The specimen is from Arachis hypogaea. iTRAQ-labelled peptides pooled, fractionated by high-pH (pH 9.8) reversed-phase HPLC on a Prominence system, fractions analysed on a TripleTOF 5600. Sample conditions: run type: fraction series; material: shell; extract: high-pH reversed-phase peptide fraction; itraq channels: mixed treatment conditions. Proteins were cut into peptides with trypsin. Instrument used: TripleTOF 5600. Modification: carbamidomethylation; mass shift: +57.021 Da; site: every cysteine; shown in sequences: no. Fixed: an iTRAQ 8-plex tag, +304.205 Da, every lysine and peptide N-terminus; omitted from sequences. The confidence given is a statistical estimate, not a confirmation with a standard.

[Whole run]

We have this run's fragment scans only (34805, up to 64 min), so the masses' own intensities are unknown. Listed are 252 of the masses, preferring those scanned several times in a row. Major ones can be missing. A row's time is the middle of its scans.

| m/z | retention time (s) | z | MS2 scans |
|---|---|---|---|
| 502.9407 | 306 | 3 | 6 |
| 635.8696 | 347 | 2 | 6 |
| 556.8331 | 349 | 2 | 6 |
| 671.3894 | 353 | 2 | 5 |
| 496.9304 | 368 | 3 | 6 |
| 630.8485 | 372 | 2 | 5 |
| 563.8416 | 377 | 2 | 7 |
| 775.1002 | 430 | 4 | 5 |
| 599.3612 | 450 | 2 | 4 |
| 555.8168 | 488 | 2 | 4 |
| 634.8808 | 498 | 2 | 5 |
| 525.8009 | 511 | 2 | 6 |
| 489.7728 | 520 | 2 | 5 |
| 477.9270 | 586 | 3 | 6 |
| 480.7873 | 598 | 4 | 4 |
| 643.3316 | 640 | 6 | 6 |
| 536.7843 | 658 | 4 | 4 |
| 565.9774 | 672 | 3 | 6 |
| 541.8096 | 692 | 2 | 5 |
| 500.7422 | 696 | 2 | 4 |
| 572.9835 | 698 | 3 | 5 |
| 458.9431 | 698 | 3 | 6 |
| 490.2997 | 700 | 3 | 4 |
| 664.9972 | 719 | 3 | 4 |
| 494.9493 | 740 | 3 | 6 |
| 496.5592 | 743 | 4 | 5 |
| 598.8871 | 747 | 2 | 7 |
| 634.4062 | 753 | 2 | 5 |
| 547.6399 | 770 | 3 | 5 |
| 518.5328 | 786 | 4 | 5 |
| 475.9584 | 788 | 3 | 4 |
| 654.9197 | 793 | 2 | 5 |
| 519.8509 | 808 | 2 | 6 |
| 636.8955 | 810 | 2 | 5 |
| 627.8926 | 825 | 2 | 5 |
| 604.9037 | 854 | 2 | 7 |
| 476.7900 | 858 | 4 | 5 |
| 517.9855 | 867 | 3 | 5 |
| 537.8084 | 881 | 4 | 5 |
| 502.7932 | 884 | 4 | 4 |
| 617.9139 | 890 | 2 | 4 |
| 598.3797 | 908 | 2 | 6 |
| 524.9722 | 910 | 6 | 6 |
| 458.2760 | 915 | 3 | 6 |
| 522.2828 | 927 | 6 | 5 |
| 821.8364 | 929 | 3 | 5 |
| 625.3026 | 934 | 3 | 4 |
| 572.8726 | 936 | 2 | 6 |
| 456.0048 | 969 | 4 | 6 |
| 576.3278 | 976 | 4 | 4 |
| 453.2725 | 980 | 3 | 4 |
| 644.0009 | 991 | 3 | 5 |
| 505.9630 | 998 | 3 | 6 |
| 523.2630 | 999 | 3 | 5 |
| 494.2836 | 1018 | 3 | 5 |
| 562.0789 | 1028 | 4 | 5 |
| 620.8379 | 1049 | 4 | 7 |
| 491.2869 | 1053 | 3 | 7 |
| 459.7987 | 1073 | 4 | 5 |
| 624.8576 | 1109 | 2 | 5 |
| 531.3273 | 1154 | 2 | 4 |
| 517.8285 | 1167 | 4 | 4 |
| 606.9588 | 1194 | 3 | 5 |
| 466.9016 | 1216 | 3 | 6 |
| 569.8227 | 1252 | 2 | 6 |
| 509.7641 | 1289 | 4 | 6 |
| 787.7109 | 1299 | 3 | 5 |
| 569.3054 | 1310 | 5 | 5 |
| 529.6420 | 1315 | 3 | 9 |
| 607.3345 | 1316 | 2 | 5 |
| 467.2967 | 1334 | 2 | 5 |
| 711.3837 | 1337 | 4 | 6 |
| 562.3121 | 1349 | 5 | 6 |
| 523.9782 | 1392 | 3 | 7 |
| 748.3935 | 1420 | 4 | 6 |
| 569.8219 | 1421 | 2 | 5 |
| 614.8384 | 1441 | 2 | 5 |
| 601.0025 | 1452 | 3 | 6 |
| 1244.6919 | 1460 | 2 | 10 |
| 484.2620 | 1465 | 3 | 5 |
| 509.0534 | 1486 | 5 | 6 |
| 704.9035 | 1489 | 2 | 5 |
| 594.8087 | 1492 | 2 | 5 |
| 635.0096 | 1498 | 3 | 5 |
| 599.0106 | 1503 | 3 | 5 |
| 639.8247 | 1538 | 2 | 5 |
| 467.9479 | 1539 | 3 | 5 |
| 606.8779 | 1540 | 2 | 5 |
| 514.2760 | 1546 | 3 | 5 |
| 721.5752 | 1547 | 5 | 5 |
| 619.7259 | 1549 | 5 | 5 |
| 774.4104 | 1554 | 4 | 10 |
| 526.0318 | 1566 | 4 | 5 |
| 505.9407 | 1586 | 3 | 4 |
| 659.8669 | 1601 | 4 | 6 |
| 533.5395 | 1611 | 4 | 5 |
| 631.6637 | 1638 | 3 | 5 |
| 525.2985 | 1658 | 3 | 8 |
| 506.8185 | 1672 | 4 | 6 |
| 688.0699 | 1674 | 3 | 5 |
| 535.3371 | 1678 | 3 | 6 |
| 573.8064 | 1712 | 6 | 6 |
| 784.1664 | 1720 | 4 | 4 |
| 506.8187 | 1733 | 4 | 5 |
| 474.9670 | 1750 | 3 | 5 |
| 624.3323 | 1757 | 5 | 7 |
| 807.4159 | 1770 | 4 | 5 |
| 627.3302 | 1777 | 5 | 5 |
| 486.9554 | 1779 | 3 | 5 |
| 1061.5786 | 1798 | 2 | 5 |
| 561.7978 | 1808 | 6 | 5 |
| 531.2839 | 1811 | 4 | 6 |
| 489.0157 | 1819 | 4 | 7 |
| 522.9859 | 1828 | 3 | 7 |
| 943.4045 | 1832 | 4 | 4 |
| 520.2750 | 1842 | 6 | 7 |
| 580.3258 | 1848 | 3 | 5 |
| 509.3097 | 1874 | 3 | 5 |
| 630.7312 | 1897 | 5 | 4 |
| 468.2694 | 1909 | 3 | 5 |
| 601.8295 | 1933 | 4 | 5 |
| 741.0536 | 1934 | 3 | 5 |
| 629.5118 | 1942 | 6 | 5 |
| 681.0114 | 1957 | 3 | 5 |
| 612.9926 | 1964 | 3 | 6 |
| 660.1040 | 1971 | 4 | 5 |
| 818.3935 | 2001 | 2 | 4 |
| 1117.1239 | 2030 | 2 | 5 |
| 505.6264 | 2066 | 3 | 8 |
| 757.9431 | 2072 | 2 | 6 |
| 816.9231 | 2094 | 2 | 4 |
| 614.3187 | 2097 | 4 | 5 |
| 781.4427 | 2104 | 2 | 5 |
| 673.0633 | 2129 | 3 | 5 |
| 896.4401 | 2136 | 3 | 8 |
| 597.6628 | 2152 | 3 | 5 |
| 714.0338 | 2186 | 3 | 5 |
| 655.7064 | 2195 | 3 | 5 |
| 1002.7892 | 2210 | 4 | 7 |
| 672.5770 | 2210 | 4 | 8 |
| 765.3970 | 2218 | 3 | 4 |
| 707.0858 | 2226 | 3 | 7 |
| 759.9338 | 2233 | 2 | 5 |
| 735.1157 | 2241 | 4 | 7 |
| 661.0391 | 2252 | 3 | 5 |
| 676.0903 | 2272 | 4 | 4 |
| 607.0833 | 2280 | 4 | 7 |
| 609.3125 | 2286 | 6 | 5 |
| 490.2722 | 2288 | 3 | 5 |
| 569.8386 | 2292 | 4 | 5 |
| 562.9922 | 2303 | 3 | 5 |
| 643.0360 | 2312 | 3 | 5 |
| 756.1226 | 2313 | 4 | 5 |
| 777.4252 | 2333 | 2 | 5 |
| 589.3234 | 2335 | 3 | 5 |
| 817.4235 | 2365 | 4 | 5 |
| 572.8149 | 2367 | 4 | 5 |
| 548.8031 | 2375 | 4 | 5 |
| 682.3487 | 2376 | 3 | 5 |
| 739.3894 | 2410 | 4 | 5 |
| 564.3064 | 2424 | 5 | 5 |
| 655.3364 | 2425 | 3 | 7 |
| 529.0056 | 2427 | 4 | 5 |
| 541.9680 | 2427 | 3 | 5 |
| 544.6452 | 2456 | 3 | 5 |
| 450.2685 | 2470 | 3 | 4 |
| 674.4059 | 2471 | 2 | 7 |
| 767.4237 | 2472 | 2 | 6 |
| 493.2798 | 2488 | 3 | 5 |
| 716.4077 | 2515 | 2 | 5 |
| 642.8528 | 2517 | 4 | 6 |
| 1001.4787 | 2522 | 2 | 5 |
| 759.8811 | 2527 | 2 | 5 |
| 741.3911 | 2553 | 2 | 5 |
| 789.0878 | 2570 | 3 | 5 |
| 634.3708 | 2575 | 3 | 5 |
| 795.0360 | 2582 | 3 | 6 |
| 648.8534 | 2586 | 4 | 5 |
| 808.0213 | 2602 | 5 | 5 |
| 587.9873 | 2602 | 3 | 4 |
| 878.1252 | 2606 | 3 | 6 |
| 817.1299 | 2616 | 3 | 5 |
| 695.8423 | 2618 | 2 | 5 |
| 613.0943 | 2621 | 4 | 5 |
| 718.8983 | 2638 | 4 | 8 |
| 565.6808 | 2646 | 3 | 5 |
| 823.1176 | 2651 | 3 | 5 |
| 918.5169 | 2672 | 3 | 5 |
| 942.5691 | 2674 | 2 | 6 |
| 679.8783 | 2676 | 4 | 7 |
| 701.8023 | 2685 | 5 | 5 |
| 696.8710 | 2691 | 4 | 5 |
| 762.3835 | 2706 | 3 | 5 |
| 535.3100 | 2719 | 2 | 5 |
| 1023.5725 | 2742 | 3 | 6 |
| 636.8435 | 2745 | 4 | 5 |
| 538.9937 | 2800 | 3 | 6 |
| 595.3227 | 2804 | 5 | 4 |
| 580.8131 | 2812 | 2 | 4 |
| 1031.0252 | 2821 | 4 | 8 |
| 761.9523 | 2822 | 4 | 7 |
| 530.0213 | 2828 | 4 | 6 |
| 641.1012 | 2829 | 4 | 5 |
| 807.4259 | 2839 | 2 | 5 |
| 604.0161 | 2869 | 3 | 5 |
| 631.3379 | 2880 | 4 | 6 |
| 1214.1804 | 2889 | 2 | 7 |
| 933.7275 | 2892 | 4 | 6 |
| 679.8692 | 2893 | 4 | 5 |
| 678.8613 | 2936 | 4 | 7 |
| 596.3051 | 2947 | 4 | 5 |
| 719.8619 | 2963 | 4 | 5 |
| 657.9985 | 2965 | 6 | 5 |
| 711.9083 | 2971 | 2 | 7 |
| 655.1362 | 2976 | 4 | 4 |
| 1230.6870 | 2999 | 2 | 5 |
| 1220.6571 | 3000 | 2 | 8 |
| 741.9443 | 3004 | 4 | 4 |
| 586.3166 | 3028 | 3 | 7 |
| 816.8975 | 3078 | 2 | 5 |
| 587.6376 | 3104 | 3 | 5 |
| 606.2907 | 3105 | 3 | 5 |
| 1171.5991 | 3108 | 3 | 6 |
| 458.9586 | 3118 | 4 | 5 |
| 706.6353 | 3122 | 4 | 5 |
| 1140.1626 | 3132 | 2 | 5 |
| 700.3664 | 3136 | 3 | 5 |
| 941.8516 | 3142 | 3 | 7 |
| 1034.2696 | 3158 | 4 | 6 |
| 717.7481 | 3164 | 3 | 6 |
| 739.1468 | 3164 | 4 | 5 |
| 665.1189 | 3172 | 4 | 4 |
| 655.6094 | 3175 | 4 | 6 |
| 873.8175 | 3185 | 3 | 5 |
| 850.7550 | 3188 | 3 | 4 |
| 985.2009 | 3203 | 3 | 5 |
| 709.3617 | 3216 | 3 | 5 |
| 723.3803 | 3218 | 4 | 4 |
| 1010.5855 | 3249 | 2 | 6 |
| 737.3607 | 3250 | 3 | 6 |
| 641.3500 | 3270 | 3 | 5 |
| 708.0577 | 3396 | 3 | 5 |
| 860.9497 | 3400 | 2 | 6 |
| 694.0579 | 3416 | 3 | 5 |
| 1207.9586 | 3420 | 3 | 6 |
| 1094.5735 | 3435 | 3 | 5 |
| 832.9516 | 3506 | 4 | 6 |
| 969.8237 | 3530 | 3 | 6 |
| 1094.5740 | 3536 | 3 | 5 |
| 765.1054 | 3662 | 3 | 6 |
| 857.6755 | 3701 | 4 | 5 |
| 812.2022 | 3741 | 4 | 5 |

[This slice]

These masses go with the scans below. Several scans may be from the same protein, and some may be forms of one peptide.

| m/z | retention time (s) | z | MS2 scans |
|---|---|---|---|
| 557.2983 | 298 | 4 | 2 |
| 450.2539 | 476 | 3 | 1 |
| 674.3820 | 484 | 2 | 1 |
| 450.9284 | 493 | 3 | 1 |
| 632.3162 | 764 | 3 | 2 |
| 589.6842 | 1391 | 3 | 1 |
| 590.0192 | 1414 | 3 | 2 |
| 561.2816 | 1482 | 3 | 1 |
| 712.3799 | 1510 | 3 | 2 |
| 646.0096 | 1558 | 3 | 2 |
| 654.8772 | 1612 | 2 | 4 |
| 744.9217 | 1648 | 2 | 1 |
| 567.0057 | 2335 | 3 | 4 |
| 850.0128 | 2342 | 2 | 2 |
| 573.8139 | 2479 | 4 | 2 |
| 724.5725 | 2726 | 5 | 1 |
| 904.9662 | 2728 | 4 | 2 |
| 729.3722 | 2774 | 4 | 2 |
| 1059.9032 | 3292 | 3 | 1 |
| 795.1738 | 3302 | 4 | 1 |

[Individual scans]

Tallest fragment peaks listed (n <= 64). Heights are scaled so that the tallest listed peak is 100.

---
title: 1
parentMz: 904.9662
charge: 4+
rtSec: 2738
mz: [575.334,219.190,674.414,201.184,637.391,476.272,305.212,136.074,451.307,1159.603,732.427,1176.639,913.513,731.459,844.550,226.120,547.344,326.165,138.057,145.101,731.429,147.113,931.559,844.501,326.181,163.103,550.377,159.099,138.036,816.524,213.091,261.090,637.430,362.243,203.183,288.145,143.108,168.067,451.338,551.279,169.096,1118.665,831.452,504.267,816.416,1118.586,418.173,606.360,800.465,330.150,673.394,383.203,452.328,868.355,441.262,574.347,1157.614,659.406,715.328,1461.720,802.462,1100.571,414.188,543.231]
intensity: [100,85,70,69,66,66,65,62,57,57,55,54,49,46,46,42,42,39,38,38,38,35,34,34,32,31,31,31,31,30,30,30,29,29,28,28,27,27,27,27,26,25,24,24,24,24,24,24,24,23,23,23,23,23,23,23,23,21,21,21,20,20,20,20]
Best hit: GNVVGLSQNTGEPIDPQMEGIFDNYSVK - 0.90
Fragment annotation:
- b3, 575.334
- b4, 674.414
- b2, 476.272
- whole tag, 305.212
- imm Y, 136.074
- y7-NH3, 1159.603
- y7, 1176.639
- a3, 547.344
- b5, 731.429
- b7, 931.559
- y2, 550.377
- y3, 637.430
- int. PIDPQ, 551.279

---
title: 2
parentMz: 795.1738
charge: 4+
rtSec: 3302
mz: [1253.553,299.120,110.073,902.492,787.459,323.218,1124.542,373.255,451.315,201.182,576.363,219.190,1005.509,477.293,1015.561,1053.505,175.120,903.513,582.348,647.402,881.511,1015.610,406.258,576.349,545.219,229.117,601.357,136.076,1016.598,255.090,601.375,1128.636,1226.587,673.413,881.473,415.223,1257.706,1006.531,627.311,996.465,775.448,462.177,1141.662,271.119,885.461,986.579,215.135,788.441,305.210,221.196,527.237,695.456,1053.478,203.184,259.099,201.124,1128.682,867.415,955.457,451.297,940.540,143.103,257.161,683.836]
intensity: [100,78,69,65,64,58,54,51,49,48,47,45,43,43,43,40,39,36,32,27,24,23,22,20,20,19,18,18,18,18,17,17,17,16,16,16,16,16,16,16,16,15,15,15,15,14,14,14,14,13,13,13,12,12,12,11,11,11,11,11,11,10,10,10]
Best hit: TAVAQDDISGDGTTSTVIFIGELMK - 0.90
Fragment annotation:
- y1, 451.315
- b3, 576.363
- b7, 1005.509
- b2, 477.293
- y2, 582.348
- b4, 647.402
- y5, 881.511
- b1, 406.258
- b5, 775.448
- y7, 1141.662
- whole tag, 305.210
- y3, 695.456

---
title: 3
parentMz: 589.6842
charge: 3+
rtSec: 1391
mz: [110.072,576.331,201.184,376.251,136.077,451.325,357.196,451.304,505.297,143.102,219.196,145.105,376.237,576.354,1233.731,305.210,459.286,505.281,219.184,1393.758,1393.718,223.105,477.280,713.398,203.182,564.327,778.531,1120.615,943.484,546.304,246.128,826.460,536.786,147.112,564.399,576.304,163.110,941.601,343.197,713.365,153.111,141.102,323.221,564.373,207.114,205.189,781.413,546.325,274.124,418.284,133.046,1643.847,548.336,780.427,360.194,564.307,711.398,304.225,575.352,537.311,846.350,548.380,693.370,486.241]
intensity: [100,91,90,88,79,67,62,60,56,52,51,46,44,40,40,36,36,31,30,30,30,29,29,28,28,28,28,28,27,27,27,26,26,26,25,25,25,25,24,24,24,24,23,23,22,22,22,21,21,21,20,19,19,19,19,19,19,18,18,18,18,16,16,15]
Best hit: AEAHLYTIIK - 0.99
Fragment annotation:
- imm H, 110.072
- b3, 576.331
- b1, 376.251
- imm Y, 136.077
- y1, 451.325
- b4++, 357.196
- b2, 505.297
- b4, 713.398
- y4, 778.531
- b5, 826.460
- b7-H2O++, 536.786
- y2, 564.399
- y5, 941.601
- a3, 548.336

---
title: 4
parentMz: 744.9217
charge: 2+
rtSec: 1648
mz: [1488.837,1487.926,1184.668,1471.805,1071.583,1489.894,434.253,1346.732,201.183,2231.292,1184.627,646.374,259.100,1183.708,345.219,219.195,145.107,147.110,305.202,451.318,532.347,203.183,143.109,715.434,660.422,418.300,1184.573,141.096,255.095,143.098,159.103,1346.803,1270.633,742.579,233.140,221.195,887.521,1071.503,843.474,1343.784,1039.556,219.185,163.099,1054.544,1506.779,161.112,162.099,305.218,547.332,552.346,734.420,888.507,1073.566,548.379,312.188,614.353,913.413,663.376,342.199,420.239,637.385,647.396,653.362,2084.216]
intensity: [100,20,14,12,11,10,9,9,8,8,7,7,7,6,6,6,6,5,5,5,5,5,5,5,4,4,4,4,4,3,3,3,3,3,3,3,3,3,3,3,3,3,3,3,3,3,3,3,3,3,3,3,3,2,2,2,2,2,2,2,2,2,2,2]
Best hit: LNNLQQELGR - 0.45
Fragment annotation:
- precursor, 1488.837
- b3, 646.374
- y3, 345.219
- b2, 532.347
- b1, 418.300
- b5, 887.521
- y7, 843.474
- y9-NH3, 1054.544

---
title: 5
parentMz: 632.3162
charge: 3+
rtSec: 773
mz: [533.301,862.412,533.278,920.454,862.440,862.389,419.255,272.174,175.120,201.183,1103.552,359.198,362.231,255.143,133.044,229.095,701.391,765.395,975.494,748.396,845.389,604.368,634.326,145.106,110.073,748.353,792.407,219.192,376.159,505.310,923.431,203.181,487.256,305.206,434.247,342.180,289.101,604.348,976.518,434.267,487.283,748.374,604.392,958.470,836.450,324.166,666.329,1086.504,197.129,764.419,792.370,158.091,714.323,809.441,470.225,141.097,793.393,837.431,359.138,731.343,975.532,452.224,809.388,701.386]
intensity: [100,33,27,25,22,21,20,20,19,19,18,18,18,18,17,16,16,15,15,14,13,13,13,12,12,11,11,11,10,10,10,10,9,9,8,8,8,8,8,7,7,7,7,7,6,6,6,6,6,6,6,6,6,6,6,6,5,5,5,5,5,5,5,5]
Best hit: GGNVCQINNFQSPR - 0.99
Fragment annotation:
- b3, 533.301
- y7, 862.412
- b6, 920.454
- b2, 419.255
- y2, 272.174
- y1, 175.120
- y9, 1103.552
- y3, 359.198
- b1, 362.231
- y2-NH3, 255.143
- imm C(cam), 133.044
- y8, 975.494
- y7-NH3, 845.389
- y5, 634.326
- b5, 792.407
- int. NNF, 376.159
- a3, 505.310
- y4, 487.256
- y3-NH3, 342.180
- y6, 748.374
- y8-NH3, 958.470
- y1-NH3, 158.091
- y6-NH3, 731.343

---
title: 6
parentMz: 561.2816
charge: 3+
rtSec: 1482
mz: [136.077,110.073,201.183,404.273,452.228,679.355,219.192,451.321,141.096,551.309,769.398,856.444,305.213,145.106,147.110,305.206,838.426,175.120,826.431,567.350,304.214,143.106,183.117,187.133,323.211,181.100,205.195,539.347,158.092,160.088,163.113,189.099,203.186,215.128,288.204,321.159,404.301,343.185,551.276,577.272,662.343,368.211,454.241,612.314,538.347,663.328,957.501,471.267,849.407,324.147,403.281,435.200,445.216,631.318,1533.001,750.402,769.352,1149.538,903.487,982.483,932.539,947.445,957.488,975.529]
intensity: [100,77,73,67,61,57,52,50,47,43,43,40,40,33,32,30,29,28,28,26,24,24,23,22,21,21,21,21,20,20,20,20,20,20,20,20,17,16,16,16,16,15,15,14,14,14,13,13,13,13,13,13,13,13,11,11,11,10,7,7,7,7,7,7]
Best hit: VYSDSFQVGGYR - 0.99
Fragment annotation:
- imm Y, 136.077
- b1, 404.273
- y4, 452.228
- y6, 679.355
- b4, 769.398
- b5, 856.444
- whole tag, 305.213
- b5-H2O, 838.426
- y1, 175.120
- y7, 826.431
- b2, 567.350
- a2, 539.347
- y1-NH3, 158.092
- y2-NH3, 321.159
- y4-NH3, 435.200

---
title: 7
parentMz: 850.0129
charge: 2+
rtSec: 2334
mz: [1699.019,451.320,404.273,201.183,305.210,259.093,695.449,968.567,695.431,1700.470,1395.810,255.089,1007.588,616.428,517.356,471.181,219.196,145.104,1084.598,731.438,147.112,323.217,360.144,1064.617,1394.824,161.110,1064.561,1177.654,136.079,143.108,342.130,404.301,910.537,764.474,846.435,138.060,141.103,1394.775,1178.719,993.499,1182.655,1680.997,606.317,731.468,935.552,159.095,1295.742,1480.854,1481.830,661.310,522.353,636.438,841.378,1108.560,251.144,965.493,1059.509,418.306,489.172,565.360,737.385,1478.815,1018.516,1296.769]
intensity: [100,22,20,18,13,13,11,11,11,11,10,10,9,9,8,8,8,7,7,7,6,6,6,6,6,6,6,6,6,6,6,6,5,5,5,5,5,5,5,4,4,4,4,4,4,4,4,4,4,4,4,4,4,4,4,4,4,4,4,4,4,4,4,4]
Best hit: VLVDGFEIAK - 0.99
Fragment annotation:
- precursor, 1699.019
- y1, 451.320
- b1, 404.273
- whole tag, 305.210
- y6, 968.567
- b3, 616.428
- b2, 517.356
- b8, 1177.654
- y4, 764.474
- y8, 1182.655
- b4, 731.468
- b6, 935.552
- y9, 1295.742
- y2, 522.353

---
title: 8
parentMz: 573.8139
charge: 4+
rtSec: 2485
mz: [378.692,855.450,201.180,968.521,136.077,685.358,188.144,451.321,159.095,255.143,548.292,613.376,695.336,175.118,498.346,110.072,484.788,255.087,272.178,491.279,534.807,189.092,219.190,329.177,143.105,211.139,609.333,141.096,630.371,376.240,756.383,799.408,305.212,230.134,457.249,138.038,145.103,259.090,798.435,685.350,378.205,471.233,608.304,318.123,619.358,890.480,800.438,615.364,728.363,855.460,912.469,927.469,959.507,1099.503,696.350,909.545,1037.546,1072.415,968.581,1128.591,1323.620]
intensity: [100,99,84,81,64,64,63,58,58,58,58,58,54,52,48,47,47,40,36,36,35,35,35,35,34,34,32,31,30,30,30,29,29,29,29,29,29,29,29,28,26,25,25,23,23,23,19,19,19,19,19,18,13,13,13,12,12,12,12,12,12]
Best hit: AN[+0.9840]GHAVLVVAEGAGQDIIPR - 0.98
Fragment annotation:
- b4, 685.358
- y2-NH3, 255.143
- b3, 548.292
- y5, 613.376
- y1, 175.118
- y4, 498.346
- imm H, 110.072
- b2, 491.279
- b5, 756.383
- whole tag, 305.212
- y7, 798.435
- b10++, 619.358
- b6, 855.460
- y10-H2O, 1037.546

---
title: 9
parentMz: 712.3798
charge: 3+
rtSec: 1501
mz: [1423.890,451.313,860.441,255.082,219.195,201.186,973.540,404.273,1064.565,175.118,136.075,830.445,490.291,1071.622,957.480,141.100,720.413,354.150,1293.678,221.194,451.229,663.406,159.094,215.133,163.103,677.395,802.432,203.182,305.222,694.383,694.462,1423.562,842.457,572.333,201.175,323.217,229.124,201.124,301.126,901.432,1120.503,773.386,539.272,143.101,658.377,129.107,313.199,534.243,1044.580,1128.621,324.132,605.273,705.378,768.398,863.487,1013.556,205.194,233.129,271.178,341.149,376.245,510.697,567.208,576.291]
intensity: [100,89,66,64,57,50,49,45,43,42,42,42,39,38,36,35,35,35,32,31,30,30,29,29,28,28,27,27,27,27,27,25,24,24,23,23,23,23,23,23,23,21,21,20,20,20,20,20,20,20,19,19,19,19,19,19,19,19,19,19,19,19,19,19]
Best hit: ANPNTIVGAMAAGPDK - 0.45
Fragment annotation:
- y1, 451.313
- y8, 1064.565
- b2, 490.291
- b8, 1071.622
- y4, 720.413
- y3, 663.406
- b5, 802.432
- y11-H2O++, 658.377
- b1, 376.245

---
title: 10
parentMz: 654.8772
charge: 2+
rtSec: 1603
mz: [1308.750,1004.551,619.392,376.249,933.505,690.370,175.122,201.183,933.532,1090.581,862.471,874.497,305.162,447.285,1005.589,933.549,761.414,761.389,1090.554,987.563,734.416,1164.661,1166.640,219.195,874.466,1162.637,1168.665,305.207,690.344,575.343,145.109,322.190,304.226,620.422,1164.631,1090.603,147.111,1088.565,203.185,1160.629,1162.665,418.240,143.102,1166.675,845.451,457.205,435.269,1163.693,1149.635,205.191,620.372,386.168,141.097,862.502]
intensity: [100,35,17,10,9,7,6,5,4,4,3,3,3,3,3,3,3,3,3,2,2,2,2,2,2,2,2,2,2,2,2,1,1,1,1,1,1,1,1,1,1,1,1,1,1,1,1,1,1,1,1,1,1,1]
Best hit: AAQDALLFR - 0.99
Fragment annotation:
- precursor, 1308.750
- y5, 619.392
- b1, 376.249
- y8, 933.505
- b4, 690.370
- y1, 175.122
- y7, 862.471
- b6, 874.497
- y2-NH3, 305.162
- b2, 447.285
- b5, 761.414
- b7, 987.563
- y6, 734.416
- b3, 575.343
- y2, 322.190
- y3-NH3, 418.240
- y7-NH3, 845.451
- y3, 435.269
- int. AQDA, 386.168

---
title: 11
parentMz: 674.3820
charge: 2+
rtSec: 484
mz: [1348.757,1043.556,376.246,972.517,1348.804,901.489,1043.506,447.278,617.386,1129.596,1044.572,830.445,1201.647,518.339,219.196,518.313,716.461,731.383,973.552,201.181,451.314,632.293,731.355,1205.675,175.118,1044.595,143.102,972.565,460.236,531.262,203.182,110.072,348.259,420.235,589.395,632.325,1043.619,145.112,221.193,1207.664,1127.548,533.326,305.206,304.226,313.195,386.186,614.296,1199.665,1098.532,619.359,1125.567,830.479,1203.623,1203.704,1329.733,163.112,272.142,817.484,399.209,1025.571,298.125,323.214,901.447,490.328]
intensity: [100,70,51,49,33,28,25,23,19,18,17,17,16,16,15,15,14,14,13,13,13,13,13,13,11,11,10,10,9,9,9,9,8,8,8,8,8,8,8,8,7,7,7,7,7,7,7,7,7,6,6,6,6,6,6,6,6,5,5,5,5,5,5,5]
Best hit: AAAVVTAGGGGGR - 0.99
Fragment annotation:
- b1, 376.246
- y12, 972.517
- y11, 901.489
- b2, 447.278
- b4, 617.386
- y10, 830.445
- b5, 716.461
- y9, 731.383
- y1, 175.118
- y7, 531.262
- a1, 348.259
- a4, 589.395
- y8-H2O, 614.296
- a3, 490.328

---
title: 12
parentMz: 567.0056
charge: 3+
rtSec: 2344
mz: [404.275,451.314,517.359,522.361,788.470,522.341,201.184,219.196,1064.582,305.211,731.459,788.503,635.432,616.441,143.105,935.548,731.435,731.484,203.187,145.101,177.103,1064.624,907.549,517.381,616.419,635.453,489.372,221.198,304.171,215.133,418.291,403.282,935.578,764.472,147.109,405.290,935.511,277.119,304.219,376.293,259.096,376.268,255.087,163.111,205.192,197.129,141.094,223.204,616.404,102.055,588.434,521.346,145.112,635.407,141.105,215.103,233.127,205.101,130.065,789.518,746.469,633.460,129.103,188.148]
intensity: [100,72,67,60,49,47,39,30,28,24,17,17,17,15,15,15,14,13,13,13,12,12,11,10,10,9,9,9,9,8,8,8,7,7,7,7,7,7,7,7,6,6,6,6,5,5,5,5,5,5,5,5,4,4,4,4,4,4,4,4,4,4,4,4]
Same neutral mass as scan 7, in a different charge state and at about the same time. Shared peaks include scan 7's b1, b2, b3, b4, b6, y1, y2 and y4.
Best hit: VLVDGFEIAK - 0.99
Fragment annotation:
- b1, 404.275
- y1, 451.314
- b2, 517.359
- y2, 522.361
- b5, 788.470
- b7, 1064.582
- whole tag, 305.211
- b4, 731.459
- y3, 635.432
- b3, 616.441
- b6, 935.548
- a6, 907.549
- a2, 489.372
- y4, 764.472
- imm E, 102.055
- a3, 588.434
- y4-H2O, 746.469

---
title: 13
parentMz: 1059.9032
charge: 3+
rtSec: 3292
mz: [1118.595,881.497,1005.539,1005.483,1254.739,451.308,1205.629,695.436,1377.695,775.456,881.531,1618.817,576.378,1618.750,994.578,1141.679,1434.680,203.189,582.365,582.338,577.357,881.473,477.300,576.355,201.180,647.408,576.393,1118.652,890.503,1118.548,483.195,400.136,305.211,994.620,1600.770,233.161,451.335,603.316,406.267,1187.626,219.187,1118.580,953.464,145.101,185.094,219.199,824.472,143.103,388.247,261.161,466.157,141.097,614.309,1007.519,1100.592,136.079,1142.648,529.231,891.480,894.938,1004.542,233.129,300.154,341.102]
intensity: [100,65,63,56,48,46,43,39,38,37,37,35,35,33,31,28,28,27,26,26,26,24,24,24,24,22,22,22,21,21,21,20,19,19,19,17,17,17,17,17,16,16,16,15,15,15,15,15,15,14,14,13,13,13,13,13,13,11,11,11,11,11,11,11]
The same neutral mass as scan 2, at another charge and at about the same time. The peaks in common include scan 2's b1, b2, b3, b4, b5, y5 and y7.
Best hit: TAVAQDDISGDGTTSTVIFIGELMK - 0.99
Fragment annotation:
- b8, 1118.595
- y5, 881.497
- y8, 1254.739
- b9, 1205.629
- y3, 695.436
- b11, 1377.695
- b5, 775.456
- b14-H2O, 1618.817
- y6, 994.578
- y7, 1141.679
- b12, 1434.680
- y2, 582.365
- b2, 477.300
- b3, 576.355
- b4, 647.408
- b6, 890.503
- whole tag, 305.211
- b1, 406.267
- b9-H2O, 1187.626
- y4, 824.472
- int. IF, 261.161
- b8-H2O, 1100.592
- int. IGE, 300.154

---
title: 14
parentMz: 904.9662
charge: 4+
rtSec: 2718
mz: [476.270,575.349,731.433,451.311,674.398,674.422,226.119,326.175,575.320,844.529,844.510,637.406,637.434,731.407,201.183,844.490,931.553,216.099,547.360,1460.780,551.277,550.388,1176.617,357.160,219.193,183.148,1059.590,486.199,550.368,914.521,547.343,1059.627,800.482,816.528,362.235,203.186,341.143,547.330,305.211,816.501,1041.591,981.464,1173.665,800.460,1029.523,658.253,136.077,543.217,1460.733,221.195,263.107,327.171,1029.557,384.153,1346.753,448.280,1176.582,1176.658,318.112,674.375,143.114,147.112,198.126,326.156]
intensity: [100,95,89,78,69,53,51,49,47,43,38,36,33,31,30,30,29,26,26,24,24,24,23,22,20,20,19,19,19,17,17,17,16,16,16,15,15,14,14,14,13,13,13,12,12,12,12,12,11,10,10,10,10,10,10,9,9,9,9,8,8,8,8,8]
The same precursor as scan 1 and at about the same time. Recurring here: scan 1's b2, b4, b5, b7, y2 and y7.
Best hit: GNVVGLSQNTGEPIDPQMEGIFDNYSVK - 0.99
Fragment annotation:
- b2, 476.270
- b3, 575.349
- b5, 731.433
- y1, 451.311
- b4, 674.422
- int. PQ, 226.119
- b6, 844.510
- y3, 637.406
- b7, 931.553
- int. SQ, 216.099
- b12, 1460.780
- y2, 550.388
- y7, 1176.617
- int. PQM, 357.160
- int. PQME, 486.199
- y5, 914.521
- a3, 547.343
- b8, 1059.627
- y4, 800.482
- a6, 816.528
- b1, 362.235
- whole tag, 305.211
- b8-H2O, 1041.591
- b9, 1173.665
- imm Y, 136.077
- y6, 1029.557
- y9, 1346.753
- a2, 448.280
- int. MEG, 318.112
- int. PQ-CO, 198.126

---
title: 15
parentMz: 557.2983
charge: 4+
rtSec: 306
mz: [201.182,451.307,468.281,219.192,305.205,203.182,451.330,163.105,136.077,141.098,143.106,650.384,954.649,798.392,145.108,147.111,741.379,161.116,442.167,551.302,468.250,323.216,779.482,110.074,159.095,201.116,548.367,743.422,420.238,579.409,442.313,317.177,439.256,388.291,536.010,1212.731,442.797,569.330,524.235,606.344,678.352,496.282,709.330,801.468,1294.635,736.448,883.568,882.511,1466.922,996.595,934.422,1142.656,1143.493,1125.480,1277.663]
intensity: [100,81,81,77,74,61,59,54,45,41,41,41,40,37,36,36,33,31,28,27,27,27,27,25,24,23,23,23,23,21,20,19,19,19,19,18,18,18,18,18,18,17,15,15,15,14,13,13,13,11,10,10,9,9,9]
Best hit: YTGDGESEEAKK - 0.99
Fragment annotation:
- b1, 468.281
- imm Y, 136.077
- y6++, 650.384
- y3, 954.649
- b5, 798.392
- b4, 741.379
- b2-H2O, 551.302
- y8++, 743.422
- y2++, 442.313
- y5, 1212.731
- b2, 569.330
- b8, 1143.493
- b8-H2O, 1125.480

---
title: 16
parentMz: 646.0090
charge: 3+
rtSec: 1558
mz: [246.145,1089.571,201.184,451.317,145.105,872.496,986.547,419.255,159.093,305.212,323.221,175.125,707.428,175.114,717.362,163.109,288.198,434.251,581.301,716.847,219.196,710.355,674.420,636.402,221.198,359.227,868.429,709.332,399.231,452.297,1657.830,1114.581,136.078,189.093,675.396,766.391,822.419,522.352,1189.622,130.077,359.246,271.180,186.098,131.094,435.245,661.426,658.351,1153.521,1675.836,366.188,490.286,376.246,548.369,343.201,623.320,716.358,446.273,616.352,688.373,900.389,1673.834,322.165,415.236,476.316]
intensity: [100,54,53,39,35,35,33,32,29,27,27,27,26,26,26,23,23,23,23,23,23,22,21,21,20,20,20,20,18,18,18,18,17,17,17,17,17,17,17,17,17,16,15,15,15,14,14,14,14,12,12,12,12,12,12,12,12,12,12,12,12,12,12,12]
Best hit: EM[+15.9949]QIQNPTAIMIAR - 0.90
Fragment annotation:
- y8, 872.496
- y9, 986.547
- whole tag, 305.212
- b1, 434.251
- b2, 581.301
- b4, 822.419
- y3, 359.246
- y4, 490.286
- b12-NH3, 1673.834

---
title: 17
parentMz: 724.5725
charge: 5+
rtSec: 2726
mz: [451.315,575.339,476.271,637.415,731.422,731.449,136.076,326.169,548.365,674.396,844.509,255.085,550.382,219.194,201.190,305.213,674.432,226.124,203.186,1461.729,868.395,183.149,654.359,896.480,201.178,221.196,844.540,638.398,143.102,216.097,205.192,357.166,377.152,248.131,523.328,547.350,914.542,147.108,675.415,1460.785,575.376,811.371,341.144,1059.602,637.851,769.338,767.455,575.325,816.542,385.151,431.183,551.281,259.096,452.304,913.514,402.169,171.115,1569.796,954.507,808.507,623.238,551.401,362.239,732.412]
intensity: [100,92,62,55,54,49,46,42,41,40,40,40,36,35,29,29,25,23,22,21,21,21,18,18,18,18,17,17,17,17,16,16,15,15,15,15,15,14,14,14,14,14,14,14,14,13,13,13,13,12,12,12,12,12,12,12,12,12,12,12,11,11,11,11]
Best hit: GNVVGLSQNTGEPIDPQMEGIFDNYSVK isolated at M+2 - 0.65; or GNVVGLSQN[+0.9840]TGEPIDPQMEGIFDNYSVK isolated at M+1 - 0.15; or GNVVGLSQNTGEPIDPQMEGIFDN[+0.9840]YSVK isolated at M+1 - 0.05
The 1 Da shift has two readings: isotope or deamidation.
Fragment annotation, assuming the first:
- y1, 451.315
- b3, 575.339
- b2, 476.271
- y3, 637.415
- b5, 731.422
- imm Y, 136.076
- int. PID, 326.169
- b4, 674.396
- b6, 844.509
- y2, 550.382
- a3, 547.350
- b12, 1460.785
- int. DPQ, 341.144
- b8, 1059.602
- int. SQNT, 431.183
- int. PIDPQ, 551.281
- b1, 362.239

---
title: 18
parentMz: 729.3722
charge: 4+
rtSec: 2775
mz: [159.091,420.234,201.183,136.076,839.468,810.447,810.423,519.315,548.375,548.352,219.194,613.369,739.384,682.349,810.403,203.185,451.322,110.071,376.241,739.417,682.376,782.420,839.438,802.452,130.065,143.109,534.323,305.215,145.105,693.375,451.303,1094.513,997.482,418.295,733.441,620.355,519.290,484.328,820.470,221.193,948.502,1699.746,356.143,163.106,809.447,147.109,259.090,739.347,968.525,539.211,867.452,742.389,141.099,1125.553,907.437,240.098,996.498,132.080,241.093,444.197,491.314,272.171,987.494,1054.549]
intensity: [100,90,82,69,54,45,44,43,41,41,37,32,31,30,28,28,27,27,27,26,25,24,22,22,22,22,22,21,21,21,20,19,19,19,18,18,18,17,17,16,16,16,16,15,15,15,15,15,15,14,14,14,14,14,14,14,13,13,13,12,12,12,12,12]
Best hit: DVYGAWEQYLGLEHTDNAPK - 0.99
Fragment annotation:
- imm W, 159.091
- b1, 420.234
- imm Y, 136.076
- b5, 810.423
- b2, 519.315
- y2, 548.375
- b4, 739.384
- y1, 451.322
- imm H, 110.071
- b3, 682.376
- whole tag, 305.215
- y10++, 693.375
- y4, 733.441
- b7, 1125.553
- b6, 996.498
- a2, 491.314

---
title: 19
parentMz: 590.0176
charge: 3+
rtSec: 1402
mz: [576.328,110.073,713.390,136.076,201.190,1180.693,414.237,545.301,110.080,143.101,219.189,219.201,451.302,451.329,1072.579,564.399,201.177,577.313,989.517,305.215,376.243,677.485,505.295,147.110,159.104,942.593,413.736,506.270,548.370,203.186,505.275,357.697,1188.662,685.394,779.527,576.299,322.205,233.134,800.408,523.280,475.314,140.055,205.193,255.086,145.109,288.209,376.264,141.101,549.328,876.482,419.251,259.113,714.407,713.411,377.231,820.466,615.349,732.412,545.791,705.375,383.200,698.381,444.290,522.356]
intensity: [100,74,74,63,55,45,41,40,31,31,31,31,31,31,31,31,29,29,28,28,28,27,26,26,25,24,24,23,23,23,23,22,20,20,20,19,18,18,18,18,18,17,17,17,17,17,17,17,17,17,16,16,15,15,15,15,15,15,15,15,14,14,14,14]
Best hit: AEAHLYTIIK isolated at M+1 - 0.99
Fragment annotation:
- b3, 576.328
- imm H, 110.073
- b4, 713.390
- imm Y, 136.076
- b5++ 13C, 414.237
- b7-H2O, 1072.579
- y2, 564.399
- b6, 989.517
- b1, 376.243
- y3, 677.485
- b2, 505.295
- b5++, 413.736
- a4, 685.394
- b7++, 545.791

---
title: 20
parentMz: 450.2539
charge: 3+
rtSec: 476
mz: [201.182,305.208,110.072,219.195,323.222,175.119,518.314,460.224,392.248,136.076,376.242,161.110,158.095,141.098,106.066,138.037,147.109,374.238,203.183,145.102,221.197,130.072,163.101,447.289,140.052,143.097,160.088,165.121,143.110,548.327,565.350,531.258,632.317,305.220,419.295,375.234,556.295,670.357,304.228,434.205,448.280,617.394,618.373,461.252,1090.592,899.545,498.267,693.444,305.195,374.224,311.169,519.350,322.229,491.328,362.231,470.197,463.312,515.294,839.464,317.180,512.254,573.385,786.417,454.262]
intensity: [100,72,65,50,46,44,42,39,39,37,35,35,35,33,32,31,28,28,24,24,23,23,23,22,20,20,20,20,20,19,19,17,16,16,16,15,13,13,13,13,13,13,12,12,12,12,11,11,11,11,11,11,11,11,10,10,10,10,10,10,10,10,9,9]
Best hit: AAAVVTAGGGGGR isolated at M+1 - 0.99
Fragment annotation:
- y1, 175.119
- b3, 518.314
- y6, 460.224
- b1, 376.242
- y1-NH3, 158.095
- b2, 447.289
- y7, 531.258
- y8, 632.317
- a2, 419.295
- b4, 617.394

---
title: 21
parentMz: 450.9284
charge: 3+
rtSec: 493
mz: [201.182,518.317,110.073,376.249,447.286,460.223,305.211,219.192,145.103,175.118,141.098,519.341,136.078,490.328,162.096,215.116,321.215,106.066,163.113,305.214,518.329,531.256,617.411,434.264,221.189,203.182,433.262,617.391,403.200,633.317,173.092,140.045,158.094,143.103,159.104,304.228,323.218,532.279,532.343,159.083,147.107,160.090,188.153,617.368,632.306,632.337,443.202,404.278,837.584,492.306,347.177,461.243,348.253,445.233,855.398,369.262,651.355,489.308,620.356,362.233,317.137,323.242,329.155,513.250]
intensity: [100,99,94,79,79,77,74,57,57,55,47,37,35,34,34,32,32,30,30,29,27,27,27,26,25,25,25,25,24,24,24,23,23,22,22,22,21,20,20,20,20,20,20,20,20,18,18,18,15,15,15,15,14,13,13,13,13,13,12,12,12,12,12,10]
Best hit: AAAVVTAGGGGGR isolated at M+3 - 0.99
Fragment annotation:
- b1, 376.249
- b2, 447.286
- y6, 460.223
- whole tag, 305.211
- y1, 175.118
- a3, 490.328
- y2-NH3, 215.116
- b3, 518.329
- y7, 531.256
- b4, 617.391
- y5, 403.200
- y1-NH3, 158.094
- y8, 632.306
- y6-NH3, 443.202
- a1, 348.253
- y4-NH3, 329.155

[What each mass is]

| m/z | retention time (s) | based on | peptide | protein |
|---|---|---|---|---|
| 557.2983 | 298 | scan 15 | YTGDGESEEAKK | Fructose-bisphosphate aldolase (A0A445E365) |
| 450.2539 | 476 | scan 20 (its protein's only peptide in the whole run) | AAAVVTAGGGGGR isolated at M+1 | NAD(P)H dehydrogenase (quinone) (A0A444XA92) (rests on one peptide) |
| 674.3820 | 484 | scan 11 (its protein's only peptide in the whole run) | AAAVVTAGGGGGR | NAD(P)H dehydrogenase (quinone) (A0A444XA92) (rests on one peptide) |
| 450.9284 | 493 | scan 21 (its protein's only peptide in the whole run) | AAAVVTAGGGGGR isolated at M+3 | NAD(P)H dehydrogenase (quinone) (A0A444XA92) (rests on one peptide) |
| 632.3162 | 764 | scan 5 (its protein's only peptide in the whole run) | GGNVCQINNFQSPR | Subtilisin-like protease (A0A445DC98) (rests on one peptide) |
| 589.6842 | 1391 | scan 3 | AEAHLYTIIK | a variant or close relative of Glycerol-3-phosphate acyltransferase RAM2 (A0A444XR76) |
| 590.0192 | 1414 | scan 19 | AEAHLYTIIK isolated at M+1 | a variant or close relative of Glycerol-3-phosphate acyltransferase RAM2 (A0A444XR76) |
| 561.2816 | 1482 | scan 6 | VYSDSFQVGGYR | Glycerol-3-phosphate acyltransferase RAM2 (A0A444XR76) |
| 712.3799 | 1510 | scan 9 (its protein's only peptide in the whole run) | ANPNTIVGAMAAGPDK (only a guess) | Endoglucanase (A0A445EKX1), if the peptide is right (rests on one peptide) |
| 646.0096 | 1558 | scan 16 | EM[+15.9949]QIQNPTAIMIAR | T-complex protein 1 subunit zeta (A0A445D9Y2) |
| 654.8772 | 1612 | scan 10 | AAQDALLFR | Fructose-bisphosphate aldolase (A0A445E365) |
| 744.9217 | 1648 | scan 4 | LNNLQQELGR (only a guess) | NADH:flavin oxidoreductase/NADH oxidase N-terminal domain-containing protein (A0A444WMX5), if the peptide is right |
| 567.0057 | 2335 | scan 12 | VLVDGFEIAK | T-complex protein 1 subunit zeta (A0A445D9Y2) |
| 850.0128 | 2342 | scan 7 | VLVDGFEIAK | T-complex protein 1 subunit zeta (A0A445D9Y2) |
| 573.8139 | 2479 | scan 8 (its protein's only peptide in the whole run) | AN[+0.9840]GHAVLVVAEGAGQDIIPR | PFK (rests on one peptide) |
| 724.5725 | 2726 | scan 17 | GNVVGLSQNTGEPIDPQMEGIFDNYSVK isolated at M+2 (uncertain) | T-complex protein 1 subunit zeta (A0A445D9Y2) |
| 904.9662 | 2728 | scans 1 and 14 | GNVVGLSQNTGEPIDPQMEGIFDNYSVK | T-complex protein 1 subunit zeta (A0A445D9Y2) |
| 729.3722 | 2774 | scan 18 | DVYGAWEQYLGLEHTDNAPK | a variant or close relative of Glycerol-3-phosphate acyltransferase RAM2 (A0A444XR76) |
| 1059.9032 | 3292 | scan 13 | TAVAQDDISGDGTTSTVIFIGELMK | T-complex protein 1 subunit zeta (A0A445D9Y2) |
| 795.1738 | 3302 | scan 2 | TAVAQDDISGDGTTSTVIFIGELMK | T-complex protein 1 subunit zeta (A0A445D9Y2) |

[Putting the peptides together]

- Scans 1, 2, 7, 12, 13, 14, 16 and 17: 4 peptides of T-complex protein 1 subunit zeta (Ahy_A04g017088, A0A445D9Y2). These scans cover residues 65-103, 117-126 and 507-534 of its 565 residues.
- Scans 3, 6, 18 and 19: 3 peptides of Glycerol-3-phosphate acyltransferase RAM2 (Ahy_B09g098433, A0A444XR76) or of its close relatives.
- Scans 10 and 15: 2 peptides of Fructose-bisphosphate aldolase (Ahy_A03g016352, A0A445E365). These scans cover residues 362-370 and 382-393 of its 402 residues.